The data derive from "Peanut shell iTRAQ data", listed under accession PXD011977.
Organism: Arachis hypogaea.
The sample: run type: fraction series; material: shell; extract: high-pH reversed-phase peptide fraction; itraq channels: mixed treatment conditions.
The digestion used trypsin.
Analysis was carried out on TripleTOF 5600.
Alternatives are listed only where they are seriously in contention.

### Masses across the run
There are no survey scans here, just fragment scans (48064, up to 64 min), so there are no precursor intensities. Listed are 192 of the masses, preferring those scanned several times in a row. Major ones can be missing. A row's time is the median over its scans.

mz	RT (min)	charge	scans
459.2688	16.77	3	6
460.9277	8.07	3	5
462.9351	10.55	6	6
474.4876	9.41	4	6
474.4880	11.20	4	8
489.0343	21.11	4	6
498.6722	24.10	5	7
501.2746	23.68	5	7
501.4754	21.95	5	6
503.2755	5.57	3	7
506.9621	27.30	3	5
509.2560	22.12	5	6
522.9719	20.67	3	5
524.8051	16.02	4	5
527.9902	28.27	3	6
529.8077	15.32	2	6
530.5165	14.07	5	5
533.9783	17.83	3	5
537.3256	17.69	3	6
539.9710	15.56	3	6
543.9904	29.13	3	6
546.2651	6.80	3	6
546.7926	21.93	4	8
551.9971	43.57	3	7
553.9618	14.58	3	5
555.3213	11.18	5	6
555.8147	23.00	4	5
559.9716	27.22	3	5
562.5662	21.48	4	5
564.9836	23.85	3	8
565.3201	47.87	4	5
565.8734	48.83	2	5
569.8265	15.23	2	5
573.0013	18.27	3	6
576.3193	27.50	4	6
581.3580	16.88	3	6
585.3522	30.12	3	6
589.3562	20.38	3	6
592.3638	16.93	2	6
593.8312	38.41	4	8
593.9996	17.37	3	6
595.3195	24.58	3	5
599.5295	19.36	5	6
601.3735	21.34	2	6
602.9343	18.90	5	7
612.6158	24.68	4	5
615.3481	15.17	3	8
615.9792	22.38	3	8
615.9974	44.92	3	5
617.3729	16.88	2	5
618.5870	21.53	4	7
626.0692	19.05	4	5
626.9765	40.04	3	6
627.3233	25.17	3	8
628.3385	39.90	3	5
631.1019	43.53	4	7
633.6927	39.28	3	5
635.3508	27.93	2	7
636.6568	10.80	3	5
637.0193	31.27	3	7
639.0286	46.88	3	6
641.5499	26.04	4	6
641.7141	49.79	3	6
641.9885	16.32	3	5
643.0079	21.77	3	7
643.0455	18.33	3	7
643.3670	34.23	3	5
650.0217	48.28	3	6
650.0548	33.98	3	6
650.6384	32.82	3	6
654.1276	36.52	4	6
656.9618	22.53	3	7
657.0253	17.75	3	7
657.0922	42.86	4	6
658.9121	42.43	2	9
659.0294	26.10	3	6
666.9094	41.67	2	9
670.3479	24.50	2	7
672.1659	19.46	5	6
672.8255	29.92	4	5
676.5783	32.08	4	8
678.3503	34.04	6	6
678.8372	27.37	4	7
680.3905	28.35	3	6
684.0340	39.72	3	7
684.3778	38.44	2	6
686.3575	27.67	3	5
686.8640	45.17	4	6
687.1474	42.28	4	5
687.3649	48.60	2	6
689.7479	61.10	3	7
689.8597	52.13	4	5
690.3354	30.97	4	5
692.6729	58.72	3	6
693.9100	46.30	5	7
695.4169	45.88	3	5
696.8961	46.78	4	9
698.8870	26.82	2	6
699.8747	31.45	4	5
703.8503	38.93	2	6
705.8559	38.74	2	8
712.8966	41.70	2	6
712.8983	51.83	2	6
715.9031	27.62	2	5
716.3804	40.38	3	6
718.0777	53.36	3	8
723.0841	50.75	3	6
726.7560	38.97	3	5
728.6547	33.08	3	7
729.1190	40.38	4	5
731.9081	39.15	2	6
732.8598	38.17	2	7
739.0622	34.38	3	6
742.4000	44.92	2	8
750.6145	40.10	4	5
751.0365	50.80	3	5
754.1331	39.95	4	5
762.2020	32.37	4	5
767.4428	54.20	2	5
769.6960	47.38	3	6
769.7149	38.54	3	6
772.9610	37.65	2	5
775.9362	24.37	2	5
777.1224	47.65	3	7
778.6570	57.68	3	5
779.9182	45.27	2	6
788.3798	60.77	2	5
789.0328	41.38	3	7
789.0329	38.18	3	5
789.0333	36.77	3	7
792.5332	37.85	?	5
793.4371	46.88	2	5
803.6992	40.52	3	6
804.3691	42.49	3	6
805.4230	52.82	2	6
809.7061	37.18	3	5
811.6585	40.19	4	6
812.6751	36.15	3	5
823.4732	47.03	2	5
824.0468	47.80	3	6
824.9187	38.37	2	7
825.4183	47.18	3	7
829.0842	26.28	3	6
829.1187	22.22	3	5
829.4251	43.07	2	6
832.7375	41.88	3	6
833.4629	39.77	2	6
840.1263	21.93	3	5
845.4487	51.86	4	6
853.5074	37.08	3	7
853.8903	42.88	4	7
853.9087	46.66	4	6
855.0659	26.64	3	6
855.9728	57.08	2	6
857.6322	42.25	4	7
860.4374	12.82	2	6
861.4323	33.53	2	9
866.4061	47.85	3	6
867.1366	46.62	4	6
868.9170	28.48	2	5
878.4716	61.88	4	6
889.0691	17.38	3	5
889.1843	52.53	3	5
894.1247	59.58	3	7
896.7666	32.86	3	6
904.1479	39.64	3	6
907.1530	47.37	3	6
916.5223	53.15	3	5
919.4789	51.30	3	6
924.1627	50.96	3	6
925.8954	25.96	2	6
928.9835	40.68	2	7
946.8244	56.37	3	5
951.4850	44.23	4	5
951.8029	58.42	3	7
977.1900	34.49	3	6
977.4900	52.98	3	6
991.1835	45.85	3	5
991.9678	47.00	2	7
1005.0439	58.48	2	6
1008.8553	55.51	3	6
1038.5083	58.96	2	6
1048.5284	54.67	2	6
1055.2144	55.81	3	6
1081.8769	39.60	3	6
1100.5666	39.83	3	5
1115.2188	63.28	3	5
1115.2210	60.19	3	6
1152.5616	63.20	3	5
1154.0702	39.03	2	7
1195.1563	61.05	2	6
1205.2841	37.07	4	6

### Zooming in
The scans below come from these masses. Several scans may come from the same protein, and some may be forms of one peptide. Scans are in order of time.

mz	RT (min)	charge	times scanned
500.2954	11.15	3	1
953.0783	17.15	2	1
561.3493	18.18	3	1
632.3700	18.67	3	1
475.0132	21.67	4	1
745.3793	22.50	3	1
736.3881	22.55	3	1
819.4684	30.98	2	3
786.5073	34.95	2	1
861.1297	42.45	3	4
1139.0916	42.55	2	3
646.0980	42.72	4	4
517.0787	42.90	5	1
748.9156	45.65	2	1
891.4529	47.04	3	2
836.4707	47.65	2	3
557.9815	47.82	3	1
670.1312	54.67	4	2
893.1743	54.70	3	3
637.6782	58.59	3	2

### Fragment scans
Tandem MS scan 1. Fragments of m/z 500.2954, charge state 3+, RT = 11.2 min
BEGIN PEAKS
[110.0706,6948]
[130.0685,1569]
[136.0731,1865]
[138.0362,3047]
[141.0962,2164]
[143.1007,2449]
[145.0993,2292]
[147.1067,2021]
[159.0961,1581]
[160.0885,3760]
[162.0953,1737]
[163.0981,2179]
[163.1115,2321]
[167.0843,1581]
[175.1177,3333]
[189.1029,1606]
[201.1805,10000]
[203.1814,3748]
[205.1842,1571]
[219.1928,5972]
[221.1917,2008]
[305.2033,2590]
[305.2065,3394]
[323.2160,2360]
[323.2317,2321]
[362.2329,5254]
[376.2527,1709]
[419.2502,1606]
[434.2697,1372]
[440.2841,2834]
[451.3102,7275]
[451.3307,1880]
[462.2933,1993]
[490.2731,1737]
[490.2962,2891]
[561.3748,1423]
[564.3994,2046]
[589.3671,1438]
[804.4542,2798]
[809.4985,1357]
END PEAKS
Sequences that fit:
#1 (+304.21)-GQVTGGMIK(+304.21) 75%
Peak assignments:
BEGIN PEAKS
[110.0706,6948] = unknown
[130.0685,1569] = unknown
[136.0731,1865] = unknown
[138.0362,3047] = unknown
[141.0962,2164] = unknown
[143.1007,2449] = unknown
[145.0993,2292] = unknown
[147.1067,2021] = unknown
[159.0961,1581] = unknown
[160.0885,3760] = unknown
[162.0953,1737] = unknown
[163.0981,2179] = unknown
[163.1115,2321] = unknown
[167.0843,1581] = unknown
[175.1177,3333] = unknown
[189.1029,1606] = unknown
[201.1805,10000] = unknown
[203.1814,3748] = unknown
[205.1842,1571] = unknown
[219.1928,5972] = unknown
[221.1917,2008] = unknown
[305.2033,2590] = unknown
[305.2065,3394] = unknown
[323.2160,2360] = unknown
[323.2317,2321] = unknown
[362.2329,5254] = b1
[376.2527,1709] = unknown
[419.2502,1606] = unknown
[434.2697,1372] = unknown
[440.2841,2834] = unknown
[451.3102,7275] = y1
[451.3307,1880] = unknown
[462.2933,1993] = a2
[490.2731,1737] = unknown
[490.2962,2891] = b2
[561.3748,1423] = a3
[564.3994,2046] = y2
[589.3671,1438] = b3
[804.4542,2798] = b6
[809.4985,1357] = y5
END PEAKS

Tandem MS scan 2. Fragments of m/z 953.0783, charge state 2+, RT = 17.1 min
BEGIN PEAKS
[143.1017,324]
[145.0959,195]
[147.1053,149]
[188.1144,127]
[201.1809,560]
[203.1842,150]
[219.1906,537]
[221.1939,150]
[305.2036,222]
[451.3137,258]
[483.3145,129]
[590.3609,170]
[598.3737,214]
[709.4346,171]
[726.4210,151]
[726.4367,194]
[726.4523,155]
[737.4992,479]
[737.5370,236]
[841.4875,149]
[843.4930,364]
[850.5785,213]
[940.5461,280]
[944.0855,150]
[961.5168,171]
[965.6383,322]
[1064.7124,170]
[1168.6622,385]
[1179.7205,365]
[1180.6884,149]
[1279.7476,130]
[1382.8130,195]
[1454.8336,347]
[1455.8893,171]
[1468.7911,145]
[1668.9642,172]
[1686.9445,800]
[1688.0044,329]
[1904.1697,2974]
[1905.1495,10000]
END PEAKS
Sequences that fit:
#1 (+304.21)-K(+304.21)LDVDQFK(+304.21) 90%
Peak assignments:
BEGIN PEAKS
[143.1017,324] = unknown
[145.0959,195] = unknown
[147.1053,149] = unknown
[188.1144,127] = unknown
[201.1809,560] = unknown
[203.1842,150] = unknown
[219.1906,537] = unknown
[221.1939,150] = unknown
[305.2036,222] = unknown
[451.3137,258] = y1
[483.3145,129] = unknown
[590.3609,170] = b5²⁺
[598.3737,214] = unknown
[709.4346,171] = y3-NH3
[726.4210,151] = unknown
[726.4367,194] = unknown
[726.4523,155] = y3
[737.4992,479] = b1
[737.5370,236] = unknown
[841.4875,149] = y4
[843.4930,364] = unknown
[850.5785,213] = unknown
[940.5461,280] = y5
[944.0855,150] = parent-H2O²⁺
[961.5168,171] = unknown
[965.6383,322] = b3
[1064.7124,170] = b4
[1168.6622,385] = y7
[1179.7205,365] = b5
[1180.6884,149] = unknown
[1279.7476,130] = unknown
[1382.8130,195] = unknown
[1454.8336,347] = b7
[1455.8893,171] = unknown
[1468.7911,145] = unknown
[1668.9642,172] = unknown
[1686.9445,800] = unknown
[1688.0044,329] = unknown
[1904.1697,2974] = unknown
[1905.1495,10000] = unknown
END PEAKS

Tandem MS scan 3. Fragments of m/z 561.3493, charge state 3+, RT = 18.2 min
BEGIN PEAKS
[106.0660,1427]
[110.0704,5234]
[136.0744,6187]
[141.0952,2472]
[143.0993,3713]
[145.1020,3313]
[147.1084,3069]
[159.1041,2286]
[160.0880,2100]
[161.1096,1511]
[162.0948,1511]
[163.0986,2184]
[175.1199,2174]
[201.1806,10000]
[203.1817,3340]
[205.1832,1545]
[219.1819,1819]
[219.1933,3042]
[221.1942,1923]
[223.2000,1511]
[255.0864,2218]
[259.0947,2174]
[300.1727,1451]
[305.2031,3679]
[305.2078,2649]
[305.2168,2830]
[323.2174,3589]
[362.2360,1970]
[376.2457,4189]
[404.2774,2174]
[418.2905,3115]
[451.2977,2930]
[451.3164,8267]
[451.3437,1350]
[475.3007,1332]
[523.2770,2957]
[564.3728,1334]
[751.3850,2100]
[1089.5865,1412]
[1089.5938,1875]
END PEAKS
Sequences that fit: unknown

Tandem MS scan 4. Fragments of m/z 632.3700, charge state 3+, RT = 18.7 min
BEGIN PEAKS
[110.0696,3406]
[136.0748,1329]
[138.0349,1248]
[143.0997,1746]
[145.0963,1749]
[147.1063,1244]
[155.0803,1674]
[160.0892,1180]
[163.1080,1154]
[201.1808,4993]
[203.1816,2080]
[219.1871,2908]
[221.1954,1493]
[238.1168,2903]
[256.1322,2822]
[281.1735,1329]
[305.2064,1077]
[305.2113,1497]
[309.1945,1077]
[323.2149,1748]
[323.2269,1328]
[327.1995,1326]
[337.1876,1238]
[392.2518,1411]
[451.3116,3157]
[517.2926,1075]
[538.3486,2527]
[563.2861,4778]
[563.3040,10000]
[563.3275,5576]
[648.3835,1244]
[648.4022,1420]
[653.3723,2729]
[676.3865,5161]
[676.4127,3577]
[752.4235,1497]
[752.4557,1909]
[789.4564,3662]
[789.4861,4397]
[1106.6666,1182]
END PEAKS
Sequences that fit:
#1 (+304.21)-SGNILPGTVVDSK(+304.21) 99%
Peak assignments:
BEGIN PEAKS
[110.0696,3406] = unknown
[136.0748,1329] = unknown
[138.0349,1248] = unknown
[143.0997,1746] = unknown
[145.0963,1749] = unknown
[147.1063,1244] = unknown
[155.0803,1674] = unknown
[160.0892,1180] = unknown
[163.1080,1154] = unknown
[201.1808,4993] = unknown
[203.1816,2080] = unknown
[219.1871,2908] = unknown
[221.1954,1493] = unknown
[238.1168,2903] = unknown
[256.1322,2822] = unknown
[281.1735,1329] = unknown
[305.2064,1077] = unknown
[305.2113,1497] = tag ion
[309.1945,1077] = unknown
[323.2149,1748] = unknown
[323.2269,1328] = unknown
[327.1995,1326] = unknown
[337.1876,1238] = unknown
[392.2518,1411] = b1
[451.3116,3157] = y1
[517.2926,1075] = unknown
[538.3486,2527] = y2
[563.2861,4778] = unknown
[563.3040,10000] = b3
[563.3275,5576] = unknown
[648.3835,1244] = unknown
[648.4022,1420] = unknown
[653.3723,2729] = y3
[676.3865,5161] = b4
[676.4127,3577] = unknown
[752.4235,1497] = y12²⁺
[752.4557,1909] = y4
[789.4564,3662] = unknown
[789.4861,4397] = b5
[1106.6666,1182] = unknown
END PEAKS

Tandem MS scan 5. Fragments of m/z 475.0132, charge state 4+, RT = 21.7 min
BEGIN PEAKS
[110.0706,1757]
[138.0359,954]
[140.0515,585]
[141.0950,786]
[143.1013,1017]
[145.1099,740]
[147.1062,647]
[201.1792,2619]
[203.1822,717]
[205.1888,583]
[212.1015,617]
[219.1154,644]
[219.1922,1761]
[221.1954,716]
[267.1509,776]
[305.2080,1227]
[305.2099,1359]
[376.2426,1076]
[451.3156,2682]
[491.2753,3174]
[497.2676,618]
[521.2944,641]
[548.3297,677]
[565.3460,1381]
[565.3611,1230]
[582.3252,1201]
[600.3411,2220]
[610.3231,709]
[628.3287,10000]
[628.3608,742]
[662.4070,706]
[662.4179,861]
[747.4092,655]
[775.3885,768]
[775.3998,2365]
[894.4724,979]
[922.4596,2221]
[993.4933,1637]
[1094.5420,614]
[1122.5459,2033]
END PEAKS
Sequences that fit:
#1 (+304.21)-AN(+0.98)HFFAELPNK(+304.21) 99%
Peak assignments:
BEGIN PEAKS
[110.0706,1757] = imm H
[138.0359,954] = unknown
[140.0515,585] = unknown
[141.0950,786] = unknown
[143.1013,1017] = unknown
[145.1099,740] = unknown
[147.1062,647] = unknown
[201.1792,2619] = unknown
[203.1822,717] = unknown
[205.1888,583] = unknown
[212.1015,617] = PN internal
[219.1154,644] = unknown
[219.1922,1761] = unknown
[221.1954,716] = unknown
[267.1509,776] = unknown
[305.2080,1227] = unknown
[305.2099,1359] = tag ion
[376.2426,1076] = b1
[451.3156,2682] = y1
[491.2753,3174] = b2
[497.2676,618] = b6²⁺
[521.2944,641] = unknown
[548.3297,677] = y2-NH3
[565.3460,1381] = unknown
[565.3611,1230] = y2
[582.3252,1201] = unknown
[600.3411,2220] = a3
[610.3231,709] = b3-H2O
[628.3287,10000] = b3
[628.3608,742] = unknown
[662.4070,706] = unknown
[662.4179,861] = y3
[747.4092,655] = a4
[775.3885,768] = unknown
[775.3998,2365] = b4
[894.4724,979] = a5
[922.4596,2221] = b5
[993.4933,1637] = b6
[1094.5420,614] = unknown
[1122.5459,2033] = b7
END PEAKS

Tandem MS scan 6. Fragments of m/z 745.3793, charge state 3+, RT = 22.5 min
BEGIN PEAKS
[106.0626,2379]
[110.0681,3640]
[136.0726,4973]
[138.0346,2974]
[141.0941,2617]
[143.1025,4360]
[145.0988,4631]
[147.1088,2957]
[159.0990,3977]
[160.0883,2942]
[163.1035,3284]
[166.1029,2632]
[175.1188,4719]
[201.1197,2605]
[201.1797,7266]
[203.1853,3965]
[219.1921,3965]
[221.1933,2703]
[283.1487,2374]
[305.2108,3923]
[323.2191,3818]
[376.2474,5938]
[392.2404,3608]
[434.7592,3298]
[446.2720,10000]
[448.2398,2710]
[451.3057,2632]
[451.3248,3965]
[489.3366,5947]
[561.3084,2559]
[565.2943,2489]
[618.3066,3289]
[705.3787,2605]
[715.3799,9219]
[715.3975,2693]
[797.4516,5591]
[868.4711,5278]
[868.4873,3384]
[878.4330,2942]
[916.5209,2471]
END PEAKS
Sequences that fit:
#1 (+304.21)-ALHGNAMELDYPGN(+0.98)ALSR 98%
Peak assignments:
BEGIN PEAKS
[106.0626,2379] = unknown
[110.0681,3640] = unknown
[136.0726,4973] = unknown
[138.0346,2974] = unknown
[141.0941,2617] = unknown
[143.1025,4360] = unknown
[145.0988,4631] = unknown
[147.1088,2957] = unknown
[159.0990,3977] = unknown
[160.0883,2942] = unknown
[163.1035,3284] = unknown
[166.1029,2632] = unknown
[175.1188,4719] = y1
[201.1197,2605] = unknown
[201.1797,7266] = unknown
[203.1853,3965] = unknown
[219.1921,3965] = unknown
[221.1933,2703] = unknown
[283.1487,2374] = unknown
[305.2108,3923] = tag ion
[323.2191,3818] = unknown
[376.2474,5938] = b1
[392.2404,3608] = unknown
[434.7592,3298] = b6²⁺
[446.2720,10000] = y4
[448.2398,2710] = unknown
[451.3057,2632] = unknown
[451.3248,3965] = unknown
[489.3366,5947] = b2
[561.3084,2559] = y5
[565.2943,2489] = unknown
[618.3066,3289] = y11²⁺
[705.3787,2605] = unknown
[715.3799,9219] = y7
[715.3975,2693] = unknown
[797.4516,5591] = b5
[868.4711,5278] = unknown
[868.4873,3384] = b6
[878.4330,2942] = y8
[916.5209,2471] = unknown
END PEAKS

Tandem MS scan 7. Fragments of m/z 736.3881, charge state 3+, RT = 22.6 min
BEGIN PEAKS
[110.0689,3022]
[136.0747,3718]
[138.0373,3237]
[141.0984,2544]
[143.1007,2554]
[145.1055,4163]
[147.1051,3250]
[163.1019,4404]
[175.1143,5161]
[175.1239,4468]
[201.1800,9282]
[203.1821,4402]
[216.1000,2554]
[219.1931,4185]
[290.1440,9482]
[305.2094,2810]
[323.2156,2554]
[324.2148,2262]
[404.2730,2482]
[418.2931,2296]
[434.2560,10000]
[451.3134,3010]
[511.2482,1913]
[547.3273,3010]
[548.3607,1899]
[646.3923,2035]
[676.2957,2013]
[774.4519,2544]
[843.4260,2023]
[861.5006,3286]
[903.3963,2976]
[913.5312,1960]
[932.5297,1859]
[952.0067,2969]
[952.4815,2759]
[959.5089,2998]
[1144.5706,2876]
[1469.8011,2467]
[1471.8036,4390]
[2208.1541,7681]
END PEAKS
Sequences that fit:
#1 (+304.21)-ELVQSALLESNTGRDDR 90%
Peak assignments:
BEGIN PEAKS
[110.0689,3022] = unknown
[136.0747,3718] = unknown
[138.0373,3237] = unknown
[141.0984,2544] = unknown
[143.1007,2554] = unknown
[145.1055,4163] = unknown
[147.1051,3250] = unknown
[163.1019,4404] = unknown
[175.1143,5161] = unknown
[175.1239,4468] = unknown
[201.1800,9282] = unknown
[203.1821,4402] = unknown
[216.1000,2554] = unknown
[219.1931,4185] = unknown
[290.1440,9482] = y2
[305.2094,2810] = tag ion
[323.2156,2554] = unknown
[324.2148,2262] = unknown
[404.2730,2482] = unknown
[418.2931,2296] = unknown
[434.2560,10000] = b1
[451.3134,3010] = unknown
[511.2482,1913] = unknown
[547.3273,3010] = b2
[548.3607,1899] = unknown
[646.3923,2035] = b3
[676.2957,2013] = unknown
[774.4519,2544] = b4
[843.4260,2023] = unknown
[861.5006,3286] = b5
[903.3963,2976] = y8-NH3
[913.5312,1960] = unknown
[932.5297,1859] = b6
[952.0067,2969] = unknown
[952.4815,2759] = unknown
[959.5089,2998] = b15²⁺
[1144.5706,2876] = unknown
[1469.8011,2467] = unknown
[1471.8036,4390] = b11-NH3
[2208.1541,7681] = unknown
END PEAKS

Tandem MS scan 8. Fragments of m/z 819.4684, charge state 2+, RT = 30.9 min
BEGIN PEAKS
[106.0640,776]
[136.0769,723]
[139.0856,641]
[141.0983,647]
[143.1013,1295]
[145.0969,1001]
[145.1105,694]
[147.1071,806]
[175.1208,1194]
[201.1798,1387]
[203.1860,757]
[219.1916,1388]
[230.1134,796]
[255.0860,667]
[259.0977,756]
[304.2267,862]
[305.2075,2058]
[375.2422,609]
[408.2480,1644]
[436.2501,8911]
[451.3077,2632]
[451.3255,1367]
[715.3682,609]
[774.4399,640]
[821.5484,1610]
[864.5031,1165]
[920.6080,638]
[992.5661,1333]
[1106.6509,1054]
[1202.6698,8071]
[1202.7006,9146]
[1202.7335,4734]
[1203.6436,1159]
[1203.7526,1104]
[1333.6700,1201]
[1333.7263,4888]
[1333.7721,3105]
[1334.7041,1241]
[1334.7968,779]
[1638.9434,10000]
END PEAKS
Sequences that fit:
#1 (+304.21)-MPIQTQFIISR 99%
Peak assignments:
BEGIN PEAKS
[106.0640,776] = unknown
[136.0769,723] = unknown
[139.0856,641] = unknown
[141.0983,647] = unknown
[143.1013,1295] = unknown
[145.0969,1001] = unknown
[145.1105,694] = unknown
[147.1071,806] = unknown
[175.1208,1194] = y1
[201.1798,1387] = unknown
[203.1860,757] = unknown
[219.1916,1388] = unknown
[230.1134,796] = unknown
[255.0860,667] = unknown
[259.0977,756] = unknown
[304.2267,862] = unknown
[305.2075,2058] = unknown
[375.2422,609] = y3
[408.2480,1644] = unknown
[436.2501,8911] = b1
[451.3077,2632] = unknown
[451.3255,1367] = unknown
[715.3682,609] = unknown
[774.4399,640] = unknown
[821.5484,1610] = unknown
[864.5031,1165] = y7
[920.6080,638] = unknown
[992.5661,1333] = y8
[1106.6509,1054] = unknown
[1202.6698,8071] = unknown
[1202.7006,9146] = y10
[1202.7335,4734] = unknown
[1203.6436,1159] = unknown
[1203.7526,1104] = unknown
[1333.6700,1201] = unknown
[1333.7263,4888] = unknown
[1333.7721,3105] = unknown
[1334.7041,1241] = unknown
[1334.7968,779] = unknown
[1638.9434,10000] = unknown
END PEAKS

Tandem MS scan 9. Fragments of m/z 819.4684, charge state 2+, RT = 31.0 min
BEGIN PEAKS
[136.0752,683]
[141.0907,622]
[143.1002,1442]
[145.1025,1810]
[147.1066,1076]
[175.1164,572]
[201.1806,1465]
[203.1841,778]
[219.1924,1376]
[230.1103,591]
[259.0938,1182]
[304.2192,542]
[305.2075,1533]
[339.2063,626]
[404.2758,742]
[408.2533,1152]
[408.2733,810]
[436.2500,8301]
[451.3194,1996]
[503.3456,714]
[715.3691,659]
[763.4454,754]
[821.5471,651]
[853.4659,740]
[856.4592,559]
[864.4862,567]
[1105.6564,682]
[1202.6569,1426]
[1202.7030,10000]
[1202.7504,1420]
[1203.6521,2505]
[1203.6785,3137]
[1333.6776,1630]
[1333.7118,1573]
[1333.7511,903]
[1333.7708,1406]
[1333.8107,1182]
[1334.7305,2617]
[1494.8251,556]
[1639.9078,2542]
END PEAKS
The same precursor as scan 8 and at about the same time. Shared peaks include scan 8's b1, y1, y7 and y10.
Sequences that fit:
#1 (+304.21)-MPIQTQFIISR 99%
Peak assignments:
BEGIN PEAKS
[136.0752,683] = unknown
[141.0907,622] = unknown
[143.1002,1442] = unknown
[145.1025,1810] = unknown
[147.1066,1076] = unknown
[175.1164,572] = y1
[201.1806,1465] = unknown
[203.1841,778] = unknown
[219.1924,1376] = unknown
[230.1103,591] = unknown
[259.0938,1182] = unknown
[304.2192,542] = unknown
[305.2075,1533] = unknown
[339.2063,626] = unknown
[404.2758,742] = unknown
[408.2533,1152] = a1
[408.2733,810] = unknown
[436.2500,8301] = b1
[451.3194,1996] = unknown
[503.3456,714] = unknown
[715.3691,659] = unknown
[763.4454,754] = y6
[821.5471,651] = unknown
[853.4659,740] = unknown
[856.4592,559] = unknown
[864.4862,567] = y7
[1105.6564,682] = y9
[1202.6569,1426] = unknown
[1202.7030,10000] = y10
[1202.7504,1420] = unknown
[1203.6521,2505] = unknown
[1203.6785,3137] = unknown
[1333.6776,1630] = unknown
[1333.7118,1573] = unknown
[1333.7511,903] = unknown
[1333.7708,1406] = unknown
[1333.8107,1182] = unknown
[1334.7305,2617] = unknown
[1494.8251,556] = unknown
[1639.9078,2542] = unknown
END PEAKS

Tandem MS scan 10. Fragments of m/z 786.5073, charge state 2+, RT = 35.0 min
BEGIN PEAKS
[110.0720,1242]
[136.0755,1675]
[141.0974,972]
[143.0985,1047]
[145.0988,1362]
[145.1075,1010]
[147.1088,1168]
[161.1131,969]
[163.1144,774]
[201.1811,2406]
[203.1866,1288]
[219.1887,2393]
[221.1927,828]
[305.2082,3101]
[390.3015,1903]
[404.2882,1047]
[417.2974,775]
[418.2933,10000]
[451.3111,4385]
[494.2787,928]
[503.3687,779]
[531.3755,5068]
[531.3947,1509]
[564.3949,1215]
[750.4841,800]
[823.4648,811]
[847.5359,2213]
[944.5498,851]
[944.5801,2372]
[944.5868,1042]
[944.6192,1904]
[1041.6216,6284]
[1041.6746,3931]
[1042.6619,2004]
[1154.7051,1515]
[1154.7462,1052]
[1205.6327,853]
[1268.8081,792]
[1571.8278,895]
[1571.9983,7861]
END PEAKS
Sequences that fit:
#1 (+304.21)-ILPPPWLK(+304.21) 99%
Peak assignments:
BEGIN PEAKS
[110.0720,1242] = unknown
[136.0755,1675] = unknown
[141.0974,972] = unknown
[143.0985,1047] = unknown
[145.0988,1362] = unknown
[145.1075,1010] = unknown
[147.1088,1168] = unknown
[161.1131,969] = unknown
[163.1144,774] = unknown
[201.1811,2406] = unknown
[203.1866,1288] = unknown
[219.1887,2393] = unknown
[221.1927,828] = unknown
[305.2082,3101] = tag ion
[390.3015,1903] = a1
[404.2882,1047] = unknown
[417.2974,775] = unknown
[418.2933,10000] = b1
[451.3111,4385] = y1
[494.2787,928] = unknown
[503.3687,779] = unknown
[531.3755,5068] = b2
[531.3947,1509] = unknown
[564.3949,1215] = y2
[750.4841,800] = y3
[823.4648,811] = unknown
[847.5359,2213] = y4
[944.5498,851] = unknown
[944.5801,2372] = unknown
[944.5868,1042] = y5
[944.6192,1904] = unknown
[1041.6216,6284] = y6
[1041.6746,3931] = unknown
[1042.6619,2004] = unknown
[1154.7051,1515] = y7
[1154.7462,1052] = unknown
[1205.6327,853] = unknown
[1268.8081,792] = unknown
[1571.8278,895] = unknown
[1571.9983,7861] = parent
END PEAKS

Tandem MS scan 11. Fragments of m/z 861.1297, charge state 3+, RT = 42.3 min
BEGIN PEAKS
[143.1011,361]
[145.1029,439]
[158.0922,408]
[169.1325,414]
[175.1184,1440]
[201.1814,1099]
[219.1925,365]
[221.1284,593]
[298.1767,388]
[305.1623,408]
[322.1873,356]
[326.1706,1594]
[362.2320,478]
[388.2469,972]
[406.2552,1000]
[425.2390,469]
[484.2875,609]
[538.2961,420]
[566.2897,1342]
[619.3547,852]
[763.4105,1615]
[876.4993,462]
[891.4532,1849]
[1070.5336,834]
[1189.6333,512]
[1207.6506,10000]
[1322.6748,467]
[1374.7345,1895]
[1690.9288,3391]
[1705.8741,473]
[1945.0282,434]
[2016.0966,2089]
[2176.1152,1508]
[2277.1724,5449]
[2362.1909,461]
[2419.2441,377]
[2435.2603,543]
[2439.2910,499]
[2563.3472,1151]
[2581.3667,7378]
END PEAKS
Sequences that fit:
#1 (+304.21)-TC(+57.02)PLDVIRDPSFIGSPVTFR 99%
Peak assignments:
BEGIN PEAKS
[143.1011,361] = unknown
[145.1029,439] = unknown
[158.0922,408] = y1-NH3
[169.1325,414] = unknown
[175.1184,1440] = y1
[201.1814,1099] = unknown
[219.1925,365] = unknown
[221.1284,593] = unknown
[298.1767,388] = PVT internal
[305.1623,408] = y2-NH3
[322.1873,356] = y2
[326.1706,1594] = PLD internal
[362.2320,478] = unknown
[388.2469,972] = unknown
[406.2552,1000] = b1
[425.2390,469] = PLDV internal
[484.2875,609] = DVIR internal
[538.2961,420] = a2
[566.2897,1342] = b2
[619.3547,852] = y5
[763.4105,1615] = y7
[876.4993,462] = y8
[891.4532,1849] = b5
[1070.5336,834] = unknown
[1189.6333,512] = y11-H2O
[1207.6506,10000] = y11
[1322.6748,467] = y12
[1374.7345,1895] = b9
[1690.9288,3391] = y15
[1705.8741,473] = b12
[1945.0282,434] = b15-H2O
[2016.0966,2089] = y18
[2176.1152,1508] = y19
[2277.1724,5449] = unknown
[2362.1909,461] = unknown
[2419.2441,377] = unknown
[2435.2603,543] = unknown
[2439.2910,499] = unknown
[2563.3472,1151] = unknown
[2581.3667,7378] = parent
END PEAKS

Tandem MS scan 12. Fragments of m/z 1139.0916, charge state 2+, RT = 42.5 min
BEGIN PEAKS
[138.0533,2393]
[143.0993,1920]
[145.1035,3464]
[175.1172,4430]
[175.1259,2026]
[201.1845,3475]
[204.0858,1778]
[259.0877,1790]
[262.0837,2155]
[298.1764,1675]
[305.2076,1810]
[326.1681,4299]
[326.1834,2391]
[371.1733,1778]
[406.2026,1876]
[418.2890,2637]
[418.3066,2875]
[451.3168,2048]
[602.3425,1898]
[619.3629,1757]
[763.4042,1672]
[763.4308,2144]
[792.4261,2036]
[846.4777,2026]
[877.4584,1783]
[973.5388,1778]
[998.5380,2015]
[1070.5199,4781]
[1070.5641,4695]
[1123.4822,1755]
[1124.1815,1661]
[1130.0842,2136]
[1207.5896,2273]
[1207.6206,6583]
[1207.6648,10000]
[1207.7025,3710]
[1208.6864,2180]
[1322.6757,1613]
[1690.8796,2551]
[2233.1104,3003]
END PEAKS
Against scan 11, this peptide measures about 304.20 Da lighter. The peaks in common include scan 11's y1, y5, y7 and y12. Shifted by that mass: scan 11's b2 to 262.08, b9 to 1070.52.
Sequences that fit:
#1 TC(+57.02)PLDVIRDPSFIGSPVTFR 90%
Peak assignments:
BEGIN PEAKS
[138.0533,2393] = unknown
[143.0993,1920] = unknown
[145.1035,3464] = unknown
[175.1172,4430] = y1
[175.1259,2026] = unknown
[201.1845,3475] = unknown
[204.0858,1778] = unknown
[259.0877,1790] = unknown
[262.0837,2155] = b2
[298.1764,1675] = PVT internal
[305.2076,1810] = unknown
[326.1681,4299] = PLD internal
[326.1834,2391] = unknown
[371.1733,1778] = C(+57.02)PL internal
[406.2026,1876] = y3-NH3
[418.2890,2637] = unknown
[418.3066,2875] = unknown
[451.3168,2048] = unknown
[602.3425,1898] = unknown
[619.3629,1757] = y5
[763.4042,1672] = y7
[763.4308,2144] = unknown
[792.4261,2036] = unknown
[846.4777,2026] = unknown
[877.4584,1783] = unknown
[973.5388,1778] = unknown
[998.5380,2015] = unknown
[1070.5199,4781] = b9
[1070.5641,4695] = unknown
[1123.4822,1755] = unknown
[1124.1815,1661] = unknown
[1130.0842,2136] = parent-H2O²⁺
[1207.5896,2273] = unknown
[1207.6206,6583] = y11
[1207.6648,10000] = unknown
[1207.7025,3710] = unknown
[1208.6864,2180] = unknown
[1322.6757,1613] = y12
[1690.8796,2551] = unknown
[2233.1104,3003] = unknown
END PEAKS

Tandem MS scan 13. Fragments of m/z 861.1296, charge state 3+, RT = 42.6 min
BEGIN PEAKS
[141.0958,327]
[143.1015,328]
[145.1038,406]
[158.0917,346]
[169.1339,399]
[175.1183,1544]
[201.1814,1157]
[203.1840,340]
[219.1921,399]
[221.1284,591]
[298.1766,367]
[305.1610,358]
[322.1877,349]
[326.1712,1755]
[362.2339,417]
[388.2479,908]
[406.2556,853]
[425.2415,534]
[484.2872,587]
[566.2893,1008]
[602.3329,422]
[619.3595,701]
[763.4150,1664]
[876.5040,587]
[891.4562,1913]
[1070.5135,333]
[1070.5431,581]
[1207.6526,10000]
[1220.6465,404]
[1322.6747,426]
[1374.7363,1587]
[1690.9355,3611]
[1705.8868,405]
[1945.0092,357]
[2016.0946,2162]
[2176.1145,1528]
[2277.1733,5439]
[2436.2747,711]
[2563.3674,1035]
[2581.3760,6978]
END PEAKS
Same precursor as scan 11 and at about the same time. Shared peaks include scan 11's y5, y7, y8, y11, y12, y15, y18 and y19.
Sequences that fit:
#1 (+304.21)-TC(+57.02)PLDVIRDPSFIGSPVTFR 99%
Peak assignments:
BEGIN PEAKS
[141.0958,327] = unknown
[143.1015,328] = unknown
[145.1038,406] = unknown
[158.0917,346] = y1-NH3
[169.1339,399] = unknown
[175.1183,1544] = y1
[201.1814,1157] = unknown
[203.1840,340] = unknown
[219.1921,399] = unknown
[221.1284,591] = unknown
[298.1766,367] = PVT internal
[305.1610,358] = y2-NH3
[322.1877,349] = y2
[326.1712,1755] = PLD internal
[362.2339,417] = unknown
[388.2479,908] = unknown
[406.2556,853] = b1
[425.2415,534] = PLDV internal
[484.2872,587] = DVIR internal
[566.2893,1008] = b2
[602.3329,422] = y5-NH3
[619.3595,701] = y5
[763.4150,1664] = y7
[876.5040,587] = y8
[891.4562,1913] = b5
[1070.5135,333] = unknown
[1070.5431,581] = unknown
[1207.6526,10000] = y11
[1220.6465,404] = unknown
[1322.6747,426] = y12
[1374.7363,1587] = b9
[1690.9355,3611] = y15
[1705.8868,405] = b12
[1945.0092,357] = b15-H2O
[2016.0946,2162] = y18
[2176.1145,1528] = y19
[2277.1733,5439] = unknown
[2436.2747,711] = unknown
[2563.3674,1035] = unknown
[2581.3760,6978] = parent
END PEAKS

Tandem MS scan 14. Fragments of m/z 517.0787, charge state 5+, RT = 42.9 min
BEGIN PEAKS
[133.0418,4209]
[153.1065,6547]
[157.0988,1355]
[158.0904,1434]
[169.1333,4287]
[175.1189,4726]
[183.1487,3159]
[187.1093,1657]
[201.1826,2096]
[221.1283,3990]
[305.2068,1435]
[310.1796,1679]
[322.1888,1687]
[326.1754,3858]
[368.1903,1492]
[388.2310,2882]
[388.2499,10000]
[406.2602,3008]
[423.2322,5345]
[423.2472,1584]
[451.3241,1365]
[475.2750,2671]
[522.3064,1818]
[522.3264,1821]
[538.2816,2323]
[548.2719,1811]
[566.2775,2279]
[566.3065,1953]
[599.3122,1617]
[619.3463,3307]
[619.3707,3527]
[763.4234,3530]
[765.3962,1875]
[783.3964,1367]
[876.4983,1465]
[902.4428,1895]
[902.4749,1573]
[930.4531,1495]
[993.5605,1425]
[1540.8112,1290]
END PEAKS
Same neutral mass as scan 13, at another charge and at about the same time. The peaks in common include scan 13's b1, y1, y2, y5, y7 and y8.
Sequences that fit:
#1 (+304.21)-TC(+57.02)PLDVIRDPSFIGSPVTFR 90%
Peak assignments:
BEGIN PEAKS
[133.0418,4209] = imm C(cam)
[153.1065,6547] = unknown
[157.0988,1355] = unknown
[158.0904,1434] = y1-NH3
[169.1333,4287] = unknown
[175.1189,4726] = y1
[183.1487,3159] = unknown
[187.1093,1657] = unknown
[201.1826,2096] = unknown
[221.1283,3990] = unknown
[305.2068,1435] = unknown
[310.1796,1679] = y5²⁺
[322.1888,1687] = y2
[326.1754,3858] = unknown
[368.1903,1492] = unknown
[388.2310,2882] = unknown
[388.2499,10000] = unknown
[406.2602,3008] = b1
[423.2322,5345] = y3
[423.2472,1584] = unknown
[451.3241,1365] = unknown
[475.2750,2671] = unknown
[522.3064,1818] = y4
[522.3264,1821] = unknown
[538.2816,2323] = unknown
[548.2719,1811] = b2-H2O
[566.2775,2279] = unknown
[566.3065,1953] = unknown
[599.3122,1617] = unknown
[619.3463,3307] = y5
[619.3707,3527] = unknown
[763.4234,3530] = y7
[765.3962,1875] = unknown
[783.3964,1367] = unknown
[876.4983,1465] = y8
[902.4428,1895] = unknown
[902.4749,1573] = unknown
[930.4531,1495] = unknown
[993.5605,1425] = unknown
[1540.8112,1290] = b11-H2O
END PEAKS

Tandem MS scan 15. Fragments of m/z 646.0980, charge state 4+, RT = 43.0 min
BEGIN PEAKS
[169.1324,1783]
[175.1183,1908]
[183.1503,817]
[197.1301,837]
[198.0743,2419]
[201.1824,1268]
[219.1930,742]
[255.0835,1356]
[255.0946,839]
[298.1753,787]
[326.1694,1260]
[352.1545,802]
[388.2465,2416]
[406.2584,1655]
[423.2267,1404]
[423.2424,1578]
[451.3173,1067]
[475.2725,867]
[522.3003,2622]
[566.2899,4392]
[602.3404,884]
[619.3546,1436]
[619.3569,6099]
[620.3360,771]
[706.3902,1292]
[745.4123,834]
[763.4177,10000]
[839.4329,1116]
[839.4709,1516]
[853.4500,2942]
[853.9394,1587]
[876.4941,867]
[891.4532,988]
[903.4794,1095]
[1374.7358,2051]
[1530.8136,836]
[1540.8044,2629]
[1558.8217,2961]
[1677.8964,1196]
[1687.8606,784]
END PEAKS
The same neutral mass as scan 13, in a different charge state and at about the same time. Shared peaks include scan 13's b1, b2, b5, b9, y1, y5, y7 and y8.
Sequences that fit:
#1 (+304.21)-TC(+57.02)PLDVIRDPSFIGSPVTFR 99%
Peak assignments:
BEGIN PEAKS
[169.1324,1783] = PV-CO internal
[175.1183,1908] = y1
[183.1503,817] = unknown
[197.1301,837] = PV internal
[198.0743,2419] = unknown
[201.1824,1268] = unknown
[219.1930,742] = unknown
[255.0835,1356] = unknown
[255.0946,839] = unknown
[298.1753,787] = PVT internal
[326.1694,1260] = PLD internal
[352.1545,802] = unknown
[388.2465,2416] = unknown
[406.2584,1655] = b1
[423.2267,1404] = unknown
[423.2424,1578] = unknown
[451.3173,1067] = unknown
[475.2725,867] = unknown
[522.3003,2622] = y4
[566.2899,4392] = b2
[602.3404,884] = unknown
[619.3546,1436] = unknown
[619.3569,6099] = y5
[620.3360,771] = unknown
[706.3902,1292] = y6
[745.4123,834] = unknown
[763.4177,10000] = y7
[839.4329,1116] = unknown
[839.4709,1516] = unknown
[853.4500,2942] = b12²⁺
[853.9394,1587] = unknown
[876.4941,867] = y8
[891.4532,988] = b5
[903.4794,1095] = y16²⁺
[1374.7358,2051] = b9
[1530.8136,836] = unknown
[1540.8044,2629] = b11-H2O
[1558.8217,2961] = b11
[1677.8964,1196] = unknown
[1687.8606,784] = b12-H2O
END PEAKS

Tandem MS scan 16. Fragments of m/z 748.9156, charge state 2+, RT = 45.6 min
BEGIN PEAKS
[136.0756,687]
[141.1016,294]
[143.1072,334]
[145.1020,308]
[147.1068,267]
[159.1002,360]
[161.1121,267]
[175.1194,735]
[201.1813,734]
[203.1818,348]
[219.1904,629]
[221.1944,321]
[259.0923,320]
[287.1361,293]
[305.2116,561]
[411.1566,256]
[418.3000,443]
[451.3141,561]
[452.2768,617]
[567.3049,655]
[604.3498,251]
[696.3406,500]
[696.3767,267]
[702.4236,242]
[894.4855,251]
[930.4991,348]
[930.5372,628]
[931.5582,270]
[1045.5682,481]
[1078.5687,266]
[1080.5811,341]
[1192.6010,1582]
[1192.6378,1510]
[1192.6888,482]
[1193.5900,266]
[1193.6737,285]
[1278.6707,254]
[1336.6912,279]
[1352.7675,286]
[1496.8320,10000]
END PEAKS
Sequences that fit:
#1 (+304.21)-FDEVVSVIER 99%
Peak assignments:
BEGIN PEAKS
[136.0756,687] = unknown
[141.1016,294] = unknown
[143.1072,334] = unknown
[145.1020,308] = unknown
[147.1068,267] = unknown
[159.1002,360] = unknown
[161.1121,267] = unknown
[175.1194,735] = y1
[201.1813,734] = unknown
[203.1818,348] = unknown
[219.1904,629] = unknown
[221.1944,321] = unknown
[259.0923,320] = unknown
[287.1361,293] = y2-NH3
[305.2116,561] = tag ion
[411.1566,256] = unknown
[418.3000,443] = unknown
[451.3141,561] = unknown
[452.2768,617] = b1
[567.3049,655] = b2
[604.3498,251] = unknown
[696.3406,500] = b3
[696.3767,267] = unknown
[702.4236,242] = y6
[894.4855,251] = b5
[930.4991,348] = unknown
[930.5372,628] = y8
[931.5582,270] = unknown
[1045.5682,481] = y9
[1078.5687,266] = unknown
[1080.5811,341] = b7
[1192.6010,1582] = unknown
[1192.6378,1510] = unknown
[1192.6888,482] = unknown
[1193.5900,266] = unknown
[1193.6737,285] = b8
[1278.6707,254] = unknown
[1336.6912,279] = unknown
[1352.7675,286] = unknown
[1496.8320,10000] = parent
END PEAKS

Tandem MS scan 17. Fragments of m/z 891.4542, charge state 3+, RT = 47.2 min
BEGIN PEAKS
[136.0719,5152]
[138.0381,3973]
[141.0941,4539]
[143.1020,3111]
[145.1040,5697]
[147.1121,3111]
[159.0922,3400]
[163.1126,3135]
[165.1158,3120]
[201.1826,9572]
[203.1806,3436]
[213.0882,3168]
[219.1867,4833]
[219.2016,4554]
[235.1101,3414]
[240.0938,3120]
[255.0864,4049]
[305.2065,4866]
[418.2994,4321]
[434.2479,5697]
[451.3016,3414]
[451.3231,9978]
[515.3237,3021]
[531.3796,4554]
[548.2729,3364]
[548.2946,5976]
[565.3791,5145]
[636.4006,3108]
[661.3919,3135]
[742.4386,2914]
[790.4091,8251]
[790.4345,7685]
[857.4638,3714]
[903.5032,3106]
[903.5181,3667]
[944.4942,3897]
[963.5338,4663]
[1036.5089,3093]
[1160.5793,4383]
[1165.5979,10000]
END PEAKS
Sequences that fit:
#1 (+304.21)-ENLEIFDFSLTSDDYQK(+304.21) 99%
Peak assignments:
BEGIN PEAKS
[136.0719,5152] = unknown
[138.0381,3973] = unknown
[141.0941,4539] = unknown
[143.1020,3111] = unknown
[145.1040,5697] = unknown
[147.1121,3111] = unknown
[159.0922,3400] = unknown
[163.1126,3135] = unknown
[165.1158,3120] = unknown
[201.1826,9572] = unknown
[203.1806,3436] = unknown
[213.0882,3168] = unknown
[219.1867,4833] = unknown
[219.2016,4554] = unknown
[235.1101,3414] = unknown
[240.0938,3120] = unknown
[255.0864,4049] = unknown
[305.2065,4866] = unknown
[418.2994,4321] = unknown
[434.2479,5697] = b1
[451.3016,3414] = unknown
[451.3231,9978] = y1
[515.3237,3021] = unknown
[531.3796,4554] = unknown
[548.2729,3364] = unknown
[548.2946,5976] = b2
[565.3791,5145] = unknown
[636.4006,3108] = unknown
[661.3919,3135] = b3
[742.4386,2914] = y3
[790.4091,8251] = unknown
[790.4345,7685] = b4
[857.4638,3714] = y4
[903.5032,3106] = b5
[903.5181,3667] = unknown
[944.4942,3897] = unknown
[963.5338,4663] = unknown
[1036.5089,3093] = unknown
[1160.5793,4383] = y7
[1165.5979,10000] = b7
END PEAKS

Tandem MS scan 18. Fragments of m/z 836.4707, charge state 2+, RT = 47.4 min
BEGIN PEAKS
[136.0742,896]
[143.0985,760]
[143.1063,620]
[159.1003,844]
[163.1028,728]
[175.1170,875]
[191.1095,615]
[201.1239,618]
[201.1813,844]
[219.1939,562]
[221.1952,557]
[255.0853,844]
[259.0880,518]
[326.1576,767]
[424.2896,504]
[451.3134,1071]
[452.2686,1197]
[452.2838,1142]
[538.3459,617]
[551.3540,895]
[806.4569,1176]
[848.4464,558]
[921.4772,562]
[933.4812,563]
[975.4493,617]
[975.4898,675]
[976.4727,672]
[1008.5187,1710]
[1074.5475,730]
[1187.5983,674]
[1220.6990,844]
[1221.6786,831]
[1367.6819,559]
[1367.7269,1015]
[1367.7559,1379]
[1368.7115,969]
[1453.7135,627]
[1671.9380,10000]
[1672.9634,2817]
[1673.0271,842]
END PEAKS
Sequences that fit:
#1 (+304.21)-FVLSDLYQNLR 99%
Peak assignments:
BEGIN PEAKS
[136.0742,896] = imm Y
[143.0985,760] = unknown
[143.1063,620] = unknown
[159.1003,844] = unknown
[163.1028,728] = unknown
[175.1170,875] = y1
[191.1095,615] = unknown
[201.1239,618] = unknown
[201.1813,844] = unknown
[219.1939,562] = unknown
[221.1952,557] = unknown
[255.0853,844] = unknown
[259.0880,518] = unknown
[326.1576,767] = unknown
[424.2896,504] = a1
[451.3134,1071] = unknown
[452.2686,1197] = unknown
[452.2838,1142] = b1
[538.3459,617] = unknown
[551.3540,895] = b2
[806.4569,1176] = y6
[848.4464,558] = unknown
[921.4772,562] = y7
[933.4812,563] = unknown
[975.4493,617] = unknown
[975.4898,675] = unknown
[976.4727,672] = unknown
[1008.5187,1710] = y8
[1074.5475,730] = unknown
[1187.5983,674] = unknown
[1220.6990,844] = unknown
[1221.6786,831] = unknown
[1367.6819,559] = unknown
[1367.7269,1015] = b9-NH3
[1367.7559,1379] = unknown
[1368.7115,969] = unknown
[1453.7135,627] = unknown
[1671.9380,10000] = parent
[1672.9634,2817] = unknown
[1673.0271,842] = unknown
END PEAKS

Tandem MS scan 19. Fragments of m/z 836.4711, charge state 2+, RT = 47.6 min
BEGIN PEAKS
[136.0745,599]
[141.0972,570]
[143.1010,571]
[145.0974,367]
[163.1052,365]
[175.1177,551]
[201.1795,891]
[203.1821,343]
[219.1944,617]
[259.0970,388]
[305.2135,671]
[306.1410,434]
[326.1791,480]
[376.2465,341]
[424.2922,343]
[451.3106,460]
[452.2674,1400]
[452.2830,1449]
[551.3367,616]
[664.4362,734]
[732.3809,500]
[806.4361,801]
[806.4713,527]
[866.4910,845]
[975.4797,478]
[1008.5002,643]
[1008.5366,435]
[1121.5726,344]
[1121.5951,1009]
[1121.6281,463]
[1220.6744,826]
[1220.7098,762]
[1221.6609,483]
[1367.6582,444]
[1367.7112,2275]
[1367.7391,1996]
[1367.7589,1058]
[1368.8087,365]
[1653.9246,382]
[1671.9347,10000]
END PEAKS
Same precursor as scan 18 and at about the same time. Shared peaks include that scan's b1, y1 and y8.
Sequences that fit:
#1 (+304.21)-FVLSDLYQNLR 99%
Peak assignments:
BEGIN PEAKS
[136.0745,599] = imm Y
[141.0972,570] = unknown
[143.1010,571] = unknown
[145.0974,367] = unknown
[163.1052,365] = unknown
[175.1177,551] = y1
[201.1795,891] = unknown
[203.1821,343] = unknown
[219.1944,617] = unknown
[259.0970,388] = unknown
[305.2135,671] = tag ion
[306.1410,434] = unknown
[326.1791,480] = unknown
[376.2465,341] = unknown
[424.2922,343] = a1
[451.3106,460] = unknown
[452.2674,1400] = unknown
[452.2830,1449] = b1
[551.3367,616] = unknown
[664.4362,734] = b3
[732.3809,500] = unknown
[806.4361,801] = y6
[806.4713,527] = unknown
[866.4910,845] = b5
[975.4797,478] = unknown
[1008.5002,643] = y8
[1008.5366,435] = unknown
[1121.5726,344] = unknown
[1121.5951,1009] = y9
[1121.6281,463] = unknown
[1220.6744,826] = y10
[1220.7098,762] = unknown
[1221.6609,483] = unknown
[1367.6582,444] = unknown
[1367.7112,2275] = b9-NH3
[1367.7391,1996] = unknown
[1367.7589,1058] = unknown
[1368.8087,365] = unknown
[1653.9246,382] = unknown
[1671.9347,10000] = parent
END PEAKS

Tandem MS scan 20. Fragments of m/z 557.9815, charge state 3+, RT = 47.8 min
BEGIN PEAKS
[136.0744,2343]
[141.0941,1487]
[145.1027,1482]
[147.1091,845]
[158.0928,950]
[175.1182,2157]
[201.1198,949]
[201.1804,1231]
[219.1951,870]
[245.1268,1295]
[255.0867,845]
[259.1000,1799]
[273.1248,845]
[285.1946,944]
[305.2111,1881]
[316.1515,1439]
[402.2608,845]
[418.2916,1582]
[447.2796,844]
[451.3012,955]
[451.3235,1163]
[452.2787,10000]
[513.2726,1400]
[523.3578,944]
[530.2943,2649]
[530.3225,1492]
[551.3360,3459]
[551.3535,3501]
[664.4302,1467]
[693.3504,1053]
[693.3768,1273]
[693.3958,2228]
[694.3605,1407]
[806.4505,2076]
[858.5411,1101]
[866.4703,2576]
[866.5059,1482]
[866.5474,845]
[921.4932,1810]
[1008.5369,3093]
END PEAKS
The same neutral mass as scan 18, at another charge and at about the same time. Shared peaks include scan 18's b1, b2, y1, y6 and y7.
Sequences that fit:
#1 (+304.21)-FVLSDLYQNLR 99%
Peak assignments:
BEGIN PEAKS
[136.0744,2343] = imm Y
[141.0941,1487] = unknown
[145.1027,1482] = unknown
[147.1091,845] = unknown
[158.0928,950] = y1-NH3
[175.1182,2157] = y1
[201.1198,949] = unknown
[201.1804,1231] = unknown
[219.1951,870] = unknown
[245.1268,1295] = unknown
[255.0867,845] = unknown
[259.1000,1799] = unknown
[273.1248,845] = unknown
[285.1946,944] = unknown
[305.2111,1881] = tag ion
[316.1515,1439] = LSD internal
[402.2608,845] = unknown
[418.2916,1582] = unknown
[447.2796,844] = unknown
[451.3012,955] = unknown
[451.3235,1163] = unknown
[452.2787,10000] = b1
[513.2726,1400] = y4-NH3
[523.3578,944] = a2
[530.2943,2649] = y4
[530.3225,1492] = unknown
[551.3360,3459] = unknown
[551.3535,3501] = b2
[664.4302,1467] = b3
[693.3504,1053] = unknown
[693.3768,1273] = y5
[693.3958,2228] = unknown
[694.3605,1407] = unknown
[806.4505,2076] = y6
[858.5411,1101] = unknown
[866.4703,2576] = unknown
[866.5059,1482] = b5
[866.5474,845] = unknown
[921.4932,1810] = y7
[1008.5369,3093] = unknown
END PEAKS

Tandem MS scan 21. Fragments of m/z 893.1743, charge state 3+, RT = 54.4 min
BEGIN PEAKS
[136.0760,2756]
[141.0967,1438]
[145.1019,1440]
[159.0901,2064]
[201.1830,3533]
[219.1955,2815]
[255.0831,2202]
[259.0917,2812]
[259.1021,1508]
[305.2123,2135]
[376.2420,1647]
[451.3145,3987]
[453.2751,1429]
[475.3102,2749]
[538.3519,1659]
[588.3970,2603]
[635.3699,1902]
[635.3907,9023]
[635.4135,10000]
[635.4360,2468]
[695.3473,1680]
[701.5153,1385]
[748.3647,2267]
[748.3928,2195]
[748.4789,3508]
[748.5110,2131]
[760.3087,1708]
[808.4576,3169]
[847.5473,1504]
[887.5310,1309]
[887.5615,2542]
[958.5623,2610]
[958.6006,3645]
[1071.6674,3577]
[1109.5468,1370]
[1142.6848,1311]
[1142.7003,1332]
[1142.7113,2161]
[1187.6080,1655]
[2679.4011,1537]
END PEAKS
Sequences that fit:
#1 (+304.21)-AVILGEALASEEDDLVLPSK(+304.21) 99%
Peak assignments:
BEGIN PEAKS
[136.0760,2756] = unknown
[141.0967,1438] = unknown
[145.1019,1440] = unknown
[159.0901,2064] = unknown
[201.1830,3533] = unknown
[219.1955,2815] = unknown
[255.0831,2202] = unknown
[259.0917,2812] = unknown
[259.1021,1508] = unknown
[305.2123,2135] = tag ion
[376.2420,1647] = unknown
[451.3145,3987] = y1
[453.2751,1429] = unknown
[475.3102,2749] = b2
[538.3519,1659] = y2
[588.3970,2603] = b3
[635.3699,1902] = unknown
[635.3907,9023] = unknown
[635.4135,10000] = y3
[635.4360,2468] = unknown
[695.3473,1680] = unknown
[701.5153,1385] = unknown
[748.3647,2267] = unknown
[748.3928,2195] = unknown
[748.4789,3508] = y4
[748.5110,2131] = unknown
[760.3087,1708] = unknown
[808.4576,3169] = unknown
[847.5473,1504] = y5
[887.5310,1309] = unknown
[887.5615,2542] = b6
[958.5623,2610] = unknown
[958.6006,3645] = b7
[1071.6674,3577] = b8
[1109.5468,1370] = unknown
[1142.6848,1311] = unknown
[1142.7003,1332] = unknown
[1142.7113,2161] = b9
[1187.6080,1655] = unknown
[2679.4011,1537] = unknown
END PEAKS

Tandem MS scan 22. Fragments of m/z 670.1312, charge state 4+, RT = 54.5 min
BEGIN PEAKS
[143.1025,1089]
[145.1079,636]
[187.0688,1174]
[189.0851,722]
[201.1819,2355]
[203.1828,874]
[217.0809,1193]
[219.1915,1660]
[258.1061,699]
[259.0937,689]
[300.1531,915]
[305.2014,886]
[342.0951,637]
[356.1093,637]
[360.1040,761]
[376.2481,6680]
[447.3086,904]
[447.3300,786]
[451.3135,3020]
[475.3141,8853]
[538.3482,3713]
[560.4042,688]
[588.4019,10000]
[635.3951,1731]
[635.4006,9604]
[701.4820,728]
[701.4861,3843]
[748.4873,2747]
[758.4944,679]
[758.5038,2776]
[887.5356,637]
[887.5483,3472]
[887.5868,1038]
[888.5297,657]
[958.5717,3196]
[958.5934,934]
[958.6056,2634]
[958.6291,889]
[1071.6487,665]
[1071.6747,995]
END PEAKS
Same neutral mass as scan 21, in a different charge state and at about the same time. Shared peaks include that scan's b3, b6, b7, b8, y1, y2, y3 and y4.
Sequences that fit:
#1 (+304.21)-AVILGEALASEEDDLVLPSK(+304.21) 99%
Peak assignments:
BEGIN PEAKS
[143.1025,1089] = unknown
[145.1079,636] = unknown
[187.0688,1174] = GE internal
[189.0851,722] = SE-CO internal
[201.1819,2355] = unknown
[203.1828,874] = unknown
[217.0809,1193] = SE internal
[219.1915,1660] = unknown
[258.1061,699] = GEA internal
[259.0937,689] = EE internal
[300.1531,915] = LGE internal
[305.2014,886] = unknown
[342.0951,637] = EDD-H2O internal
[356.1093,637] = unknown
[360.1040,761] = EDD internal
[376.2481,6680] = b1
[447.3086,904] = unknown
[447.3300,786] = a2
[451.3135,3020] = y1
[475.3141,8853] = b2
[538.3482,3713] = y2
[560.4042,688] = a3
[588.4019,10000] = b3
[635.3951,1731] = unknown
[635.4006,9604] = y3
[701.4820,728] = unknown
[701.4861,3843] = b4
[748.4873,2747] = y4
[758.4944,679] = unknown
[758.5038,2776] = b5
[887.5356,637] = unknown
[887.5483,3472] = b6
[887.5868,1038] = unknown
[888.5297,657] = unknown
[958.5717,3196] = unknown
[958.5934,934] = b7
[958.6056,2634] = unknown
[958.6291,889] = unknown
[1071.6487,665] = unknown
[1071.6747,995] = b8
END PEAKS

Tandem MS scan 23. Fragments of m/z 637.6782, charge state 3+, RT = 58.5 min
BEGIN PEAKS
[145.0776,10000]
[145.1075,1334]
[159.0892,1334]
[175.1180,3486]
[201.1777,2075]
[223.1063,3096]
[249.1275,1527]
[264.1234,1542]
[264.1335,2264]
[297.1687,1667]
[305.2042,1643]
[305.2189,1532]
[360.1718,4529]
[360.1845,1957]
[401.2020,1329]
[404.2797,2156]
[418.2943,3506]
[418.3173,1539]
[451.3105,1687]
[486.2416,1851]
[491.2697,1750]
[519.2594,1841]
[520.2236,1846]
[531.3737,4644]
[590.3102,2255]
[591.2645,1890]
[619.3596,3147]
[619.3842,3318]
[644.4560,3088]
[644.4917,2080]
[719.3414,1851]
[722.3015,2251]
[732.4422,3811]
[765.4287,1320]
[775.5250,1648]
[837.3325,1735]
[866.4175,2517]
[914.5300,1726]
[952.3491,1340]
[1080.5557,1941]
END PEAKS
Sequences that fit:
#1 (+304.21)-VTNLVTLFEAAASDR 90%
Peak assignments:
BEGIN PEAKS
[145.0776,10000] = unknown
[145.1075,1334] = unknown
[159.0892,1334] = unknown
[175.1180,3486] = y1
[201.1777,2075] = unknown
[223.1063,3096] = unknown
[249.1275,1527] = unknown
[264.1234,1542] = unknown
[264.1335,2264] = unknown
[297.1687,1667] = unknown
[305.2042,1643] = unknown
[305.2189,1532] = unknown
[360.1718,4529] = y7²⁺
[360.1845,1957] = unknown
[401.2020,1329] = unknown
[404.2797,2156] = b1
[418.2943,3506] = unknown
[418.3173,1539] = unknown
[451.3105,1687] = unknown
[486.2416,1851] = unknown
[491.2697,1750] = unknown
[519.2594,1841] = y5
[520.2236,1846] = unknown
[531.3737,4644] = unknown
[590.3102,2255] = y11²⁺
[591.2645,1890] = unknown
[619.3596,3147] = b3
[619.3842,3318] = unknown
[644.4560,3088] = unknown
[644.4917,2080] = unknown
[719.3414,1851] = y7
[722.3015,2251] = unknown
[732.4422,3811] = b4
[765.4287,1320] = unknown
[775.5250,1648] = unknown
[837.3325,1735] = unknown
[866.4175,2517] = y8
[914.5300,1726] = unknown
[952.3491,1340] = unknown
[1080.5557,1941] = y10
END PEAKS

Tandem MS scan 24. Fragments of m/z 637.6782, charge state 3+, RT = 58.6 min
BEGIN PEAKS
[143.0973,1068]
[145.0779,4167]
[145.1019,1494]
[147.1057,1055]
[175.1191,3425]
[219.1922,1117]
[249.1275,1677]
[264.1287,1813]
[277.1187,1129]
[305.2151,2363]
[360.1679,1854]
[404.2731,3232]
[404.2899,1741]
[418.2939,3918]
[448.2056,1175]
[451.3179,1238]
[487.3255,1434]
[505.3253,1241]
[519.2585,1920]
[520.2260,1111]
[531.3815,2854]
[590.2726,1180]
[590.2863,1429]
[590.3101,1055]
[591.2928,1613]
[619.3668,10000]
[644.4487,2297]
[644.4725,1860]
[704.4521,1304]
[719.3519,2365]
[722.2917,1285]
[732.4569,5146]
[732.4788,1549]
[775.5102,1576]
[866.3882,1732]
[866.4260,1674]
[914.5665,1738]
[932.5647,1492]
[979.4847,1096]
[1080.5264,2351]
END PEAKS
Same precursor as scan 23 and at about the same time. Recurring here: scan 23's b1, b3, b4, y1, y5, y7²⁺ and y11²⁺.
Sequences that fit:
#1 (+304.21)-VTNLVTLFEAAASDR 90%
Peak assignments:
BEGIN PEAKS
[143.0973,1068] = unknown
[145.0779,4167] = unknown
[145.1019,1494] = unknown
[147.1057,1055] = unknown
[175.1191,3425] = y1
[219.1922,1117] = unknown
[249.1275,1677] = unknown
[264.1287,1813] = unknown
[277.1187,1129] = FE internal
[305.2151,2363] = unknown
[360.1679,1854] = y7²⁺
[404.2731,3232] = b1
[404.2899,1741] = unknown
[418.2939,3918] = unknown
[448.2056,1175] = unknown
[451.3179,1238] = unknown
[487.3255,1434] = b2-H2O
[505.3253,1241] = b2
[519.2585,1920] = y5
[520.2260,1111] = unknown
[531.3815,2854] = unknown
[590.2726,1180] = unknown
[590.2863,1429] = y6
[590.3101,1055] = y11²⁺
[591.2928,1613] = unknown
[619.3668,10000] = b3
[644.4487,2297] = unknown
[644.4725,1860] = unknown
[704.4521,1304] = a4
[719.3519,2365] = unknown
[722.2917,1285] = unknown
[732.4569,5146] = b4
[732.4788,1549] = unknown
[775.5102,1576] = unknown
[866.3882,1732] = y8
[866.4260,1674] = unknown
[914.5665,1738] = b6-H2O
[932.5647,1492] = b6
[979.4847,1096] = y9
[1080.5264,2351] = y10
END PEAKS

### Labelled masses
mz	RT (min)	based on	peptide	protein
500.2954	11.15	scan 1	(+304.21)-GQVTGGMIK(+304.21) (uncertain)	Protein argonaute (A0A445D151), if the peptide is right
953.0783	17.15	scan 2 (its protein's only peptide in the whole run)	(+304.21)-K(+304.21)LDVDQFK(+304.21)	Uncharacterized protein (A0A444ZRP5) (rests on one peptide)
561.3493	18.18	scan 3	no label	-
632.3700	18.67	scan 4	(+304.21)-SGNILPGTVVDSK(+304.21)	Protein argonaute (A0A445D151)
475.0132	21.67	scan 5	(+304.21)-AN(+0.98)HFFAELPNK(+304.21)	Protein argonaute (A0A445D151)
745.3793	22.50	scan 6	(+304.21)-ALHGNAMELDYPGN(+0.98)ALSR	EF-hand domain-containing protein (A0A445D5W4)
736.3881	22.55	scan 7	(+304.21)-ELVQSALLESNTGRDDR	EF-hand domain-containing protein (A0A445D5W4)
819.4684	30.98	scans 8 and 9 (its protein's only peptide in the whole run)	(+304.21)-MPIQTQFIISR	Uncharacterized protein (A0A445E7L3) (rests on one peptide)
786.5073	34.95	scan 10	(+304.21)-ILPPPWLK(+304.21)	Protein argonaute (A0A445D151)
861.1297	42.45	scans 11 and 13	(+304.21)-TC(+57.02)PLDVIRDPSFIGSPVTFR	Uncharacterized protein (A0A445D4P4)
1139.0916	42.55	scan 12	TC(+57.02)PLDVIRDPSFIGSPVTFR	Uncharacterized protein (A0A445D4P4)
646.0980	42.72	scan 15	(+304.21)-TC(+57.02)PLDVIRDPSFIGSPVTFR	Uncharacterized protein (A0A445D4P4)
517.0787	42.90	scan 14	(+304.21)-TC(+57.02)PLDVIRDPSFIGSPVTFR	Uncharacterized protein (A0A445D4P4)
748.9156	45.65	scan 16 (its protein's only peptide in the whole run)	(+304.21)-FDEVVSVIER	GPN-loop GTPase (A0A444WYD6) (rests on one peptide)
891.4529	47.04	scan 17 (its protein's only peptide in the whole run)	(+304.21)-ENLEIFDFSLTSDDYQK(+304.21)	NADP-dependent oxidoreductase domain-containing protein (A0A445DSH0) (rests on one peptide)
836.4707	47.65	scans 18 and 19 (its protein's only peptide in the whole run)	(+304.21)-FVLSDLYQNLR	SMC hinge domain-containing protein (A0A445C4G7) (rests on one peptide)
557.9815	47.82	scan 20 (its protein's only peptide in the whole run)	(+304.21)-FVLSDLYQNLR	SMC hinge domain-containing protein (A0A445C4G7) (rests on one peptide)
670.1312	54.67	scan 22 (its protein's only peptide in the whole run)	(+304.21)-AVILGEALASEEDDLVLPSK(+304.21)	acetate--CoA ligase (A0A445CT72) (rests on one peptide)
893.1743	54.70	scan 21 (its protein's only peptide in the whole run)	(+304.21)-AVILGEALASEEDDLVLPSK(+304.21)	acetate--CoA ligase (A0A445CT72) (rests on one peptide)
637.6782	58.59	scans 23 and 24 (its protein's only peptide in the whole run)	(+304.21)-VTNLVTLFEAAASDR	Methyltransferase FkbM domain-containing protein (A0A445CC56) (rests on one peptide)

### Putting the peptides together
- Scans 4, 5 and 10: 3 peptides of Protein argonaute (Ahy_A05g022602, A0A445D151). These scans cover residues 206-216, 575-582 and 915-927 of its 1057 residues. Scan 1 may belong here too.
- Scans 6 and 7: 2 peptides of EF-hand domain-containing protein (Ahy_A05g024451, A0A445D5W4). These scans cover residues 309-326 and 1434-1450 of its 1462 residues.